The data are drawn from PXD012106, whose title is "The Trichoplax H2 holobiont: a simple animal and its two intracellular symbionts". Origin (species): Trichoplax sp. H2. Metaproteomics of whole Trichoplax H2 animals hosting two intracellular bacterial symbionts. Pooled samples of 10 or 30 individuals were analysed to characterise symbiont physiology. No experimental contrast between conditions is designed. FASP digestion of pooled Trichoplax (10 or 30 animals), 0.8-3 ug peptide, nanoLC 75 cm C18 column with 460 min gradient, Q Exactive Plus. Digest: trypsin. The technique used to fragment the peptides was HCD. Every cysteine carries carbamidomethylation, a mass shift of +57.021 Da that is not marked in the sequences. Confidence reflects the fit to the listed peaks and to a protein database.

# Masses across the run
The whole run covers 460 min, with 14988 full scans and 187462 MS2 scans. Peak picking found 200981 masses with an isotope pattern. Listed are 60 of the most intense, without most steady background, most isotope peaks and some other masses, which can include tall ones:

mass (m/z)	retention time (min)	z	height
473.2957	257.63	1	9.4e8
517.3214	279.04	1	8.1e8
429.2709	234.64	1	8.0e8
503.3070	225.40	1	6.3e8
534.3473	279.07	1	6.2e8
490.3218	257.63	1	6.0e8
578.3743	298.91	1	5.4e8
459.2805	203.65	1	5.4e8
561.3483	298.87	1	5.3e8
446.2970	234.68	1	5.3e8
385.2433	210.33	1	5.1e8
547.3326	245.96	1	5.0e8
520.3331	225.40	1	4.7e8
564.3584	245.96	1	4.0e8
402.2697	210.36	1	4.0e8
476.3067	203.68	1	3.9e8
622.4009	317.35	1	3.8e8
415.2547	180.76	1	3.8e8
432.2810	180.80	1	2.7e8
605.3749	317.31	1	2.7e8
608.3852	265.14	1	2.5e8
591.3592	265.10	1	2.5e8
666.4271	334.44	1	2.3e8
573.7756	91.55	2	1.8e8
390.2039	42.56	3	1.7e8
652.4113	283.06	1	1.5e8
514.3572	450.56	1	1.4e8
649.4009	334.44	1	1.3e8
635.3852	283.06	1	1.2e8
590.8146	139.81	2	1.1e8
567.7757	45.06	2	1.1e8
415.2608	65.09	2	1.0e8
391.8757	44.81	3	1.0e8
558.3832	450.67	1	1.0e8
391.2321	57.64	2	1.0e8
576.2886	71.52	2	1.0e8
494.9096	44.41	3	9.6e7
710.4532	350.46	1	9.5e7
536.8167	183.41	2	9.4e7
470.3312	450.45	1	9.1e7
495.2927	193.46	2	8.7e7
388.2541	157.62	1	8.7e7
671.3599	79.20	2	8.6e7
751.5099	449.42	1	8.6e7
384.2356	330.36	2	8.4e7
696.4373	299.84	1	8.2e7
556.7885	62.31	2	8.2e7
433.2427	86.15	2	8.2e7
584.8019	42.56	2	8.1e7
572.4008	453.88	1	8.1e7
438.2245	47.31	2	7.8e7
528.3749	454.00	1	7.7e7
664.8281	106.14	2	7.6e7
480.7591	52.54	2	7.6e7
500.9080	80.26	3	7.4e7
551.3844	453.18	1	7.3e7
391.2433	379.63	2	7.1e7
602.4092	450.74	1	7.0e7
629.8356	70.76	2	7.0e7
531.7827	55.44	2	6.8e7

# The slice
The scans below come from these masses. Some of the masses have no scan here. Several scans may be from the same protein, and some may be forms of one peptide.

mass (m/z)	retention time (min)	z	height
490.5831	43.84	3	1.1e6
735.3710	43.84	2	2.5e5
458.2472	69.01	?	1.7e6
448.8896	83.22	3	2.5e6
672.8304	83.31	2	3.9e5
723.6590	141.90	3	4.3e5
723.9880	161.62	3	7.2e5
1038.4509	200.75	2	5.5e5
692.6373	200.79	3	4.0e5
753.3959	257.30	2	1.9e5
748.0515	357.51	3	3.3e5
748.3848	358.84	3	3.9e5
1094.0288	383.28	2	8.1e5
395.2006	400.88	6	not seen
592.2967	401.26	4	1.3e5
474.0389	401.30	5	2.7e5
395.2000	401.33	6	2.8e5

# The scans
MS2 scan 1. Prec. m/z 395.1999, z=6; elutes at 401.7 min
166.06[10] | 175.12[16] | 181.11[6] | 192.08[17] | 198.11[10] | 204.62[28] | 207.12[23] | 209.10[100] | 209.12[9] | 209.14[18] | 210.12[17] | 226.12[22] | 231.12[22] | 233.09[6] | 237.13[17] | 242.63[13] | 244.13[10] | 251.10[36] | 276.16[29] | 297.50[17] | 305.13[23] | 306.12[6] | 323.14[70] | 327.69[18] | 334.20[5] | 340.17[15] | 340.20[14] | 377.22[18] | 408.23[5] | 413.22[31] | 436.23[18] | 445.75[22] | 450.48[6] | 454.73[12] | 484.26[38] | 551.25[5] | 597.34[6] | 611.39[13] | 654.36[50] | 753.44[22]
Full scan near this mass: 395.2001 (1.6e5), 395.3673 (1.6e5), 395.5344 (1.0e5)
Top candidate: AHNIDYDKEFDKHVGIAHTR
Assignment confidence: firm, 99%
Source protein: glutamine--fructose-6-phosphate transaminase (isomerizing) (TRIADDRAFT_49689, B3RLP7, Trichoplax adhaerens)
What each peak is: {"b2+": 209.10, "b3+": 323.14, "y6+": 654.36, "y4+": 484.26, "y3+": 413.22, "y2+": 276.16, "b3-H2O+": 305.13, "y3++": 207.12, "y7+": 753.44, "y8++": 445.75, "internal-HV-CO": 209.14, "b4+": 436.23, "y6++": 327.69, "y7++": 377.22, "y8+++": 297.50, "internal-HV": 237.13, "y1+": 175.12, "y9+++": 340.20, "y4++": 242.63, "y3-H2O++": 198.11, "internal-DK": 244.13, "b3-NH3+": 306.12, "a2+": 181.11, "y5+": 597.34, "a4+": 408.23, "b5+": 551.25}

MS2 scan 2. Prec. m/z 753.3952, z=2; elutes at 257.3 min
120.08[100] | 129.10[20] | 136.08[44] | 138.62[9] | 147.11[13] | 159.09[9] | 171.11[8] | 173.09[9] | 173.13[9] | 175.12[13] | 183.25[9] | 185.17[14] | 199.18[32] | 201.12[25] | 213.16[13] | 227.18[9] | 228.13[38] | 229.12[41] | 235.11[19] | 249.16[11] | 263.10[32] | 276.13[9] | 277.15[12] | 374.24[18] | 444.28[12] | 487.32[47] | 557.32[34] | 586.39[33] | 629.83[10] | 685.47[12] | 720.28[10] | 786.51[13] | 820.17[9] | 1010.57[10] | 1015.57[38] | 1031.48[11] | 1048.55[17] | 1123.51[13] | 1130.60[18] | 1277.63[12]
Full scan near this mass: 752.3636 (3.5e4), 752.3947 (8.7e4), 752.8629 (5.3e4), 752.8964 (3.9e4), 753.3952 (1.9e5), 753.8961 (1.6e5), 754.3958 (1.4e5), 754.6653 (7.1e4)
Top candidate: IDFDNN(deam)TVVLGGIK
Assignment confidence: fair, 70%
Close rivals: IDFDN(deam)NTVVLGGIK, speculative, 25%
Source protein: glutamine--fructose-6-phosphate transaminase (isomerizing) (TRIADDRAFT_49689, B3RLP7, Trichoplax adhaerens)
What each peak is, assuming the first: {"imm. F": 120.08, "y5+": 487.32, "b2+": 229.12, "y10+": 1015.57, "internal-LGG": 228.13, "y6+": 586.39, "internal-DF": 263.10, "a2+": 201.12, "y1-H2O+": 129.10, "internal-DF-CO": 235.11, "y11+": 1130.60, "y4+": 374.24, "internal-VL-CO": 185.17, "y1+": 147.11, "internal-VL": 213.16, "y8+": 786.51, "b6+": 720.28, "internal-LG": 171.11}

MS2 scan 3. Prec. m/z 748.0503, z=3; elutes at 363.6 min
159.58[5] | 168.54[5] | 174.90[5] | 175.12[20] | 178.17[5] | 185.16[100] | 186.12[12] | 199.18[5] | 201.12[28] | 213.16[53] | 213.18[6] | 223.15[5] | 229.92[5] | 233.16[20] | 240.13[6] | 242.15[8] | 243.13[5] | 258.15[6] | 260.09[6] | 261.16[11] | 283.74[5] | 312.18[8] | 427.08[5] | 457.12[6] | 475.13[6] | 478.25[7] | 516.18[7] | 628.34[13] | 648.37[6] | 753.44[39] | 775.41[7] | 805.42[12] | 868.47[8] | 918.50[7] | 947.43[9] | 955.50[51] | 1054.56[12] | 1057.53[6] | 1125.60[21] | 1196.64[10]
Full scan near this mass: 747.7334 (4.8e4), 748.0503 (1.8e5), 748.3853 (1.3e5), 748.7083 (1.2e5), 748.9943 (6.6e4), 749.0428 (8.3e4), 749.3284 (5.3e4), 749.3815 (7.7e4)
Top candidate: VIFLEDDDVAAVSN(deam)GALSIHR
Assignment confidence: firm, 99%
Source protein: glutamine--fructose-6-phosphate transaminase (isomerizing) (TRIADDRAFT_49689, B3RLP7, Trichoplax adhaerens)
What each peak is: {"a2+": 185.16, "b2+": 213.16, "y9+": 955.50, "y7+": 753.44, "internal-LS": 201.12, "y11+": 1125.60, "y1+": 175.12, "internal-IF-CO": 233.16, "y10+": 1054.56, "internal-IF": 261.16, "y12+": 1196.64, "b8+": 947.43, "internal-VAA": 242.15, "y8+": 868.47, "y2+": 312.18, "y9++": 478.25, "internal-AVS-H2O": 240.13, "internal-EDDD": 475.13, "internal-AVS": 258.15, "internal-SN(deam)G": 260.09, "internal-LE": 243.13}

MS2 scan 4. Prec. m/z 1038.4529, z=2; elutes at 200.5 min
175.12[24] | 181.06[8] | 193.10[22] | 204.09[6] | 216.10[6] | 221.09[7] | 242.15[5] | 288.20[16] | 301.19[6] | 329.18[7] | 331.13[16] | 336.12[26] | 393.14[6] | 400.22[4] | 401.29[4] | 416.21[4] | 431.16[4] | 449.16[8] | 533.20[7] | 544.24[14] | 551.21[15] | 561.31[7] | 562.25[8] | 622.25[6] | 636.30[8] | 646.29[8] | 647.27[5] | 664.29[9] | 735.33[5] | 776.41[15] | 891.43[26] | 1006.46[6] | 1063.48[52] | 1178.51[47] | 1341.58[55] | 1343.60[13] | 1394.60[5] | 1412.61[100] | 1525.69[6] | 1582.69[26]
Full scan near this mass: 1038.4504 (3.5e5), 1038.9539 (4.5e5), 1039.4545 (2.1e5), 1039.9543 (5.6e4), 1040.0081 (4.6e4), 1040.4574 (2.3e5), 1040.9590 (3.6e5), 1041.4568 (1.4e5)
Top candidate: GYDSAGIAYDGDDNTCIIR
Assignment confidence: firm, 99%
Source protein: glutamine--fructose-6-phosphate transaminase (isomerizing) (TRIADDRAFT_49689, B3RLP7, Trichoplax adhaerens)
What each peak is: {"y12+": 1412.61, "y11+": 1341.58, "y9+": 1063.48, "y10+": 1178.51, "b3+": 336.12, "y14+": 1582.69, "y7+": 891.43, "y1+": 175.12, "a2+": 193.10, "y2+": 288.20, "internal-DNT": 331.13, "y6+": 776.41, "b6+": 551.21, "b7+": 664.29, "a7+": 636.30, "b7-H2O+": 646.29, "internal-SAGI": 329.18, "b6-H2O+": 533.20, "b2+": 221.09, "y4+": 561.31, "y13+": 1525.69, "internal-NT": 216.10, "y8+": 1006.46, "y12-H2O+": 1394.60, "internal-AGI": 242.15, "b8+": 735.33, "y3+": 401.29}

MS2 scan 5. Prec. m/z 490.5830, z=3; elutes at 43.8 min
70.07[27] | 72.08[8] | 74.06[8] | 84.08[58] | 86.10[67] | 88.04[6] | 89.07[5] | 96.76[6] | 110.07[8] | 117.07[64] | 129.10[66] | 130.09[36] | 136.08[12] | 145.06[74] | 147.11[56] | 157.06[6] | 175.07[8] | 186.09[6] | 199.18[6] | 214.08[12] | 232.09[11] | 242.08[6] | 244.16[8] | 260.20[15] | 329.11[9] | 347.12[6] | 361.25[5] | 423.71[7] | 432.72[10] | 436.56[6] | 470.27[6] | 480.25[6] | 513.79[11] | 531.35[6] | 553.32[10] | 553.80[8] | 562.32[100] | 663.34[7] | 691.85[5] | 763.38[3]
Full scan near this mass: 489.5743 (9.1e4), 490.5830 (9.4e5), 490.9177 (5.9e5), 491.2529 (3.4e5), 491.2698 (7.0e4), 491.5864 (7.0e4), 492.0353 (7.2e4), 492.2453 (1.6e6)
Top candidate: SGSDPSHRDVATLK
Assignment confidence: firm, 99%
Source protein: glutamine--fructose-6-phosphate transaminase (isomerizing) (TRIADDRAFT_49689, B3RLP7, Trichoplax adhaerens)
What each peak is: {"y10++": 562.32, "b2+": 145.06, "imm. L/I": 86.10, "y1-H2O+": 129.10, "a2+": 117.07, "imm. K-NH3": 84.08, "y1+": 147.11, "y1-NH3+": 130.09, "imm. P": 70.07, "y2+": 260.20, "b3-H2O+": 214.08, "b3+": 232.09, "y9++": 513.79, "b4-H2O+": 329.11, "y1++": 74.06, "imm. V": 72.08, "imm. H": 110.07, "y10-NH3++": 553.80, "y12++": 663.34, "y8++": 470.27, "imm. D": 88.04, "y5+": 531.35, "b4+": 347.12, "y13++": 691.85, "y3+": 361.25}

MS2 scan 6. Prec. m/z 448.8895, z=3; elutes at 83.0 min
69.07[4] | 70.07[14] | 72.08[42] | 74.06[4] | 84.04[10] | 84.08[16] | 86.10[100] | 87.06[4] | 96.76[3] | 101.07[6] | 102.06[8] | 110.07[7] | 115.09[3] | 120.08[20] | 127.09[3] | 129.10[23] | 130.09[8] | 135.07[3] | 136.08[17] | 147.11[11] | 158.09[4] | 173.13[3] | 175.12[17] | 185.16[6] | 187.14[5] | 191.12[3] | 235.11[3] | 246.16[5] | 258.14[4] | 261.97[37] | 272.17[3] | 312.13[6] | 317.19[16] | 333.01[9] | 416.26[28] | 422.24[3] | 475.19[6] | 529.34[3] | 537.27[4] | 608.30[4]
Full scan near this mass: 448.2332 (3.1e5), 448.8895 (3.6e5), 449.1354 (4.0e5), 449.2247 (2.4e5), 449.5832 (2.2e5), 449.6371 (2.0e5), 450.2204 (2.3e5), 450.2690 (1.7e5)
Top candidate: SSHYPDEIVAAR
Assignment confidence: firm, 99%
Source protein: glutamine--fructose-6-phosphate transaminase (isomerizing) (TRIADDRAFT_49689, B3RLP7, Trichoplax adhaerens)
What each peak is: {"imm. L/I": 86.10, "imm. V": 72.08, "y4+": 416.26, "imm. Y": 136.08, "y1+": 175.12, "y3+": 317.19, "imm. P": 70.07, "imm. E-H2O": 84.04, "imm. E": 102.06, "imm. H": 110.07, "b4+": 475.19, "b3+": 312.13, "y2+": 246.16, "y1-NH3+": 158.09, "y5+": 529.34}

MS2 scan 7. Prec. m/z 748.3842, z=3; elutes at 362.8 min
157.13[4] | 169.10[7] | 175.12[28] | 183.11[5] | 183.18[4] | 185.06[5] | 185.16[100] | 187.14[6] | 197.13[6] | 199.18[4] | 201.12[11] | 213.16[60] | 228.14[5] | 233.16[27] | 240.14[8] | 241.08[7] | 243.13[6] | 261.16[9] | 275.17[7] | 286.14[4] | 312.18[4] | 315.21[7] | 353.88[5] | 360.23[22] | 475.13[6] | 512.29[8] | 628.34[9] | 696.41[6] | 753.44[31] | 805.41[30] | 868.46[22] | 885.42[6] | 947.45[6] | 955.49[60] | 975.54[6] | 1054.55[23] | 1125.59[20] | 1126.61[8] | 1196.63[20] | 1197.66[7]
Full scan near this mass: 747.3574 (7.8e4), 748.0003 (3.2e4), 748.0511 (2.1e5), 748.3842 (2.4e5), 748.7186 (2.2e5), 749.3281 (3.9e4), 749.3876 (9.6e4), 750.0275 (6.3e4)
Top candidate: VIFLEDDDVAAVSN(deam)GALSIHR as its M+1 isotope
Assignment confidence: good, 85%
Source protein: glutamine--fructose-6-phosphate transaminase (isomerizing) (TRIADDRAFT_49689, B3RLP7, Trichoplax adhaerens)
What each peak is: {"a2+": 185.16, "b2+": 213.16, "y9+": 955.49, "y7+": 753.44, "y1+": 175.12, "internal-IF-CO": 233.16, "y10+": 1054.55, "b3+": 360.23, "y8+": 868.46, "y12+": 1196.63, "y11+": 1125.59, "internal-LS": 201.12, "internal-IF": 261.16, "y4+": 512.29, "y17++": 885.42, "y6+": 696.41, "internal-EDDD": 475.13, "internal-LE": 243.13, "b8+": 947.45, "internal-LS-H2O": 183.11, "y2+": 312.18}

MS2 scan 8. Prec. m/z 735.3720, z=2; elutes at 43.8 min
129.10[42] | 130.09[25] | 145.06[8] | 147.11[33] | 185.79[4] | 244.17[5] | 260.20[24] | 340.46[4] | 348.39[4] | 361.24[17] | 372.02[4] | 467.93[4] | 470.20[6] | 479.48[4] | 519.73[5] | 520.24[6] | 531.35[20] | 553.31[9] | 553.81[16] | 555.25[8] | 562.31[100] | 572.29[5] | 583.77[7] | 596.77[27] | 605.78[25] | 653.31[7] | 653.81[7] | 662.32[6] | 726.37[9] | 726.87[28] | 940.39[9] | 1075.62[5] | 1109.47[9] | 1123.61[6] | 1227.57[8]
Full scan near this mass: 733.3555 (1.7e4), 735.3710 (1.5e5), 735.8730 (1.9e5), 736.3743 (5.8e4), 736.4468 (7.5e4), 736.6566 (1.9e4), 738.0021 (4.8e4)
Same neutral mass as scan 5, at another charge and at about the same time. The peaks in common include scan 5's b2+, y1+, y2+, y3+, y5+ and y10++.
Top candidate: SGSDPSHRDVATLK
Assignment confidence: firm, 99%
Source protein: glutamine--fructose-6-phosphate transaminase (isomerizing) (TRIADDRAFT_49689, B3RLP7, Trichoplax adhaerens)
What each peak is: {"y10++": 562.31, "y1-H2O+": 129.10, "y1+": 147.11, "precursor-NH3++": 726.87, "b12-H2O++": 596.77, "b12++": 605.78, "y1-NH3+": 130.09, "y2+": 260.20, "y5+": 531.35, "y3+": 361.24, "y10-H2O++": 553.31, "precursor-H2O++": 726.37, "b11++": 555.25, "b2+": 145.06, "b13-H2O++ M+1": 653.81, "b13-H2O++": 653.31, "b9++": 470.20, "b13++": 662.32, "y10+": 1123.61, "b10++ M+1": 520.24, "b10++": 519.73}

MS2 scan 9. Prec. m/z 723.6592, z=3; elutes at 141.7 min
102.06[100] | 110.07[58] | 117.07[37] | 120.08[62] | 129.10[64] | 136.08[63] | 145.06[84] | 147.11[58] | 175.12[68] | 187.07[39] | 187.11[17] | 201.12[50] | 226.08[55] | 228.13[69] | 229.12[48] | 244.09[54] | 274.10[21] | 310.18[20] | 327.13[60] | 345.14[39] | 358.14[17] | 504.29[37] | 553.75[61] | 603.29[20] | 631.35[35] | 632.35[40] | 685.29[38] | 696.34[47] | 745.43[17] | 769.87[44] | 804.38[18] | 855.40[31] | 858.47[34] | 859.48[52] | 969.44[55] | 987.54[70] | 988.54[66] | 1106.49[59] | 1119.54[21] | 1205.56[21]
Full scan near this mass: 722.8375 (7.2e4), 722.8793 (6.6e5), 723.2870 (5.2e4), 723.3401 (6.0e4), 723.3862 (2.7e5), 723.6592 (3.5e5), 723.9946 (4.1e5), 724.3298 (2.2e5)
Top candidate: SGENNEFSVVHNGICTNYK
Assignment confidence: firm, 99%
Source protein: glutamine--fructose-6-phosphate transaminase (isomerizing) (TRIADDRAFT_49689, B3RLP7, Trichoplax adhaerens)
What each peak is: {"imm. E": 102.06, "b2+": 145.06, "y1-H2O+": 129.10, "imm. Y": 136.08, "imm. F": 120.08, "y9++": 553.75, "y9+": 1106.49, "y1+": 147.11, "imm. H": 110.07, "y8+": 969.44, "internal-EN-H2O": 226.08, "internal-EN": 244.09, "y12++": 696.34, "y13++": 769.87, "internal-GE": 187.07, "y5+": 685.29, "a2+": 117.07, "y7+": 855.40, "y10+": 1205.56, "b3+": 274.10, "y10++": 603.29, "y2+": 310.18, "internal-SV": 187.11, "internal-ENN": 358.14}

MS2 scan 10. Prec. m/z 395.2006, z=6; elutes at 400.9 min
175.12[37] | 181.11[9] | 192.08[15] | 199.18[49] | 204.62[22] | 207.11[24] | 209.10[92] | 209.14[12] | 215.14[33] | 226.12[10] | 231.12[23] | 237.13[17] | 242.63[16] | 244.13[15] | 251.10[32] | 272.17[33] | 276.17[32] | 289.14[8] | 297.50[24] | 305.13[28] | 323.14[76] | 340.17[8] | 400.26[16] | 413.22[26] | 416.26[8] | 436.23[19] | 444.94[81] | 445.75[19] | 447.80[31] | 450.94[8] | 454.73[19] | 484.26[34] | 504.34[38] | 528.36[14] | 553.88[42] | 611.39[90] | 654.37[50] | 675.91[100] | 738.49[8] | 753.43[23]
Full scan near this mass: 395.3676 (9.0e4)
The same precursor as scan 1. Shared peaks include scan 1's y3+, y3++, y4+, y4++, y6+, y7+, y8++ and y8+++.
Top candidate: AHNIDYDKEFDKHVGIAHTR
Assignment confidence: firm, 99%
Source protein: glutamine--fructose-6-phosphate transaminase (isomerizing) (TRIADDRAFT_49689, B3RLP7, Trichoplax adhaerens)
What each peak is: {"b2+": 209.10, "b3+": 323.14, "y6+": 654.37, "y1+": 175.12, "y4+": 484.26, "y2+": 276.17, "b3-H2O+": 305.13, "y3+": 413.22, "y8+++": 297.50, "y3++": 207.11, "y7+": 753.43, "y8++": 445.75, "b4+": 436.23, "internal-HV": 237.13, "y4++": 242.63, "internal-DK": 244.13, "internal-HV-CO": 209.14, "a2+": 181.11}

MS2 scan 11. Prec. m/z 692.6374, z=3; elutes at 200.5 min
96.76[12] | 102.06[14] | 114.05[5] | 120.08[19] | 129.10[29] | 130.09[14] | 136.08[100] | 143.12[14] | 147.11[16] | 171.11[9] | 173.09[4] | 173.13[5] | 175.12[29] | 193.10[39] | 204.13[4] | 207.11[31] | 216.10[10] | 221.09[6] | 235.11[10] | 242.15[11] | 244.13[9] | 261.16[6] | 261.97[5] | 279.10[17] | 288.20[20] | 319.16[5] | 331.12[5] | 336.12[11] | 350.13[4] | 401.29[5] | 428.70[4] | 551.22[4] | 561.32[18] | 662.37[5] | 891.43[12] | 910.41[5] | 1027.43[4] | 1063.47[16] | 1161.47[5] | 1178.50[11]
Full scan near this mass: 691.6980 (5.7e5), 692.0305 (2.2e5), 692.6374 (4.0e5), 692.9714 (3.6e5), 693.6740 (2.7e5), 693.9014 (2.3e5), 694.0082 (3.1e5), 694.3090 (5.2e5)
The same neutral mass as scan 4, in a different charge state and at about the same time. Recurring here: that scan's b3+, y1+, y2+, y3+, y4+, y7+, y9+ and y10+.
Top candidate: GYDSAGIAYDGDDNTCIIR
Assignment confidence: firm, 99%
Source protein: glutamine--fructose-6-phosphate transaminase (isomerizing) (TRIADDRAFT_49689, B3RLP7, Trichoplax adhaerens)
What each peak is: {"imm. Y": 136.08, "a2+": 193.10, "internal-AY-CO": 207.11, "y1+": 175.12, "y2+": 288.20, "y4+": 561.32, "internal-YD": 279.10, "y9+": 1063.47, "internal-GI-CO": 143.12, "y7+": 891.43, "internal-AGI": 242.15, "y10+": 1178.50, "b3+": 336.12, "internal-NT": 216.10, "internal-AY": 235.11, "internal-GI": 171.11, "b2+": 221.09, "y3+": 401.29, "y5+": 662.37, "y10-NH3+": 1161.47, "internal-DNT": 331.12, "internal-AYD": 350.13}

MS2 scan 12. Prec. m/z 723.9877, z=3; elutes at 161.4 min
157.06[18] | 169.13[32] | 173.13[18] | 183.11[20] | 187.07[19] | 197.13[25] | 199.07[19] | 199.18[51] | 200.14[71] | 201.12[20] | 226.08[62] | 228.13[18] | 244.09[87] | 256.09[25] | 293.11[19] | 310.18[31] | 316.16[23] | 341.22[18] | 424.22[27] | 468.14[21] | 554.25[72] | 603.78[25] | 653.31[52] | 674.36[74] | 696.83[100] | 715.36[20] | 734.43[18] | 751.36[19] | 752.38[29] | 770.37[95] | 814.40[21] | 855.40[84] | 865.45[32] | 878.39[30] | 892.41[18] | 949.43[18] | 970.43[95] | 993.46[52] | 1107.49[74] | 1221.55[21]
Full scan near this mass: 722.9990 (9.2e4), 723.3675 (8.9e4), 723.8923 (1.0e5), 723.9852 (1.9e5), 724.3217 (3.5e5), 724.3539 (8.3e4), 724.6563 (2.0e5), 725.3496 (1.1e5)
Relative to scan 9, this peptide measures about 0.99 Da heavier. Shared peaks include that scan's y2+ and y7+. Shifted by that mass, divided by the ion's charge: that scan's y8+ to 970.43, y9+ to 1107.49, y9++ to 554.25, y10++ to 603.78, y12++ to 696.83.
Top candidate: SGENNEFSVVHN(deam)GICTNYK
Assignment confidence: firm, 99%
Source protein: glutamine--fructose-6-phosphate transaminase (isomerizing) (TRIADDRAFT_49689, B3RLP7, Trichoplax adhaerens)
What each peak is: {"y12++": 696.83, "y8+": 970.43, "y13++": 770.37, "internal-EN": 244.09, "y7+": 855.40, "y9+": 1107.49, "y9++": 554.25, "internal-EN-H2O": 226.08, "y11++": 653.31, "y2+": 310.18, "y3+": 424.22, "b3-H2O+": 256.09, "y10++": 603.78, "internal-GE": 187.07}

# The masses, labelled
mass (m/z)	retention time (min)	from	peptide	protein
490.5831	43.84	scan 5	SGSDPSHRDVATLK	glutamine--fructose-6-phosphate transaminase (isomerizing) (B3RLP7)
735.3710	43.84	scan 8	SGSDPSHRDVATLK	glutamine--fructose-6-phosphate transaminase (isomerizing) (B3RLP7)
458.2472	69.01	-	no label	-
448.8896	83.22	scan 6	SSHYPDEIVAAR	glutamine--fructose-6-phosphate transaminase (isomerizing) (B3RLP7)
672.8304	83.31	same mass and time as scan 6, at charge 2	SSHYPDEIVAAR	glutamine--fructose-6-phosphate transaminase (isomerizing) (B3RLP7)
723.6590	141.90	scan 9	SGENNEFSVVHNGICTNYK	glutamine--fructose-6-phosphate transaminase (isomerizing) (B3RLP7)
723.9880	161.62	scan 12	SGENNEFSVVHN(deam)GICTNYK	glutamine--fructose-6-phosphate transaminase (isomerizing) (B3RLP7)
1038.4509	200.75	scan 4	GYDSAGIAYDGDDNTCIIR	glutamine--fructose-6-phosphate transaminase (isomerizing) (B3RLP7)
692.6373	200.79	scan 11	GYDSAGIAYDGDDNTCIIR	glutamine--fructose-6-phosphate transaminase (isomerizing) (B3RLP7)
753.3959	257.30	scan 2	IDFDNN(deam)TVVLGGIK (site uncertain)	glutamine--fructose-6-phosphate transaminase (isomerizing) (B3RLP7)
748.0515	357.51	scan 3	VIFLEDDDVAAVSN(deam)GALSIHR	glutamine--fructose-6-phosphate transaminase (isomerizing) (B3RLP7)
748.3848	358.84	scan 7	VIFLEDDDVAAVSN(deam)GALSIHR as its M+1 isotope	glutamine--fructose-6-phosphate transaminase (isomerizing) (B3RLP7)
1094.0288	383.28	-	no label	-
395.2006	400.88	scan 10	AHNIDYDKEFDKHVGIAHTR	glutamine--fructose-6-phosphate transaminase (isomerizing) (B3RLP7)
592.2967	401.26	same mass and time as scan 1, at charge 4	AHNIDYDKEFDKHVGIAHTR	glutamine--fructose-6-phosphate transaminase (isomerizing) (B3RLP7)
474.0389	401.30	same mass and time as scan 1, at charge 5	AHNIDYDKEFDKHVGIAHTR	glutamine--fructose-6-phosphate transaminase (isomerizing) (B3RLP7)
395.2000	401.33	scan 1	AHNIDYDKEFDKHVGIAHTR	glutamine--fructose-6-phosphate transaminase (isomerizing) (B3RLP7)

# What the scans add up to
- Scans 1, 2, 3, 4, 5, 6, 7, 8, 9, 10, 11 and 12: 7 peptides of glutamine--fructose-6-phosphate transaminase (isomerizing) (TRIADDRAFT_49689, B3RLP7, Trichoplax adhaerens). These scans cover residues 34-52, 66-85, 102-120, 184-195, 268-288, 292-305 and 339-352 of its 676 residues.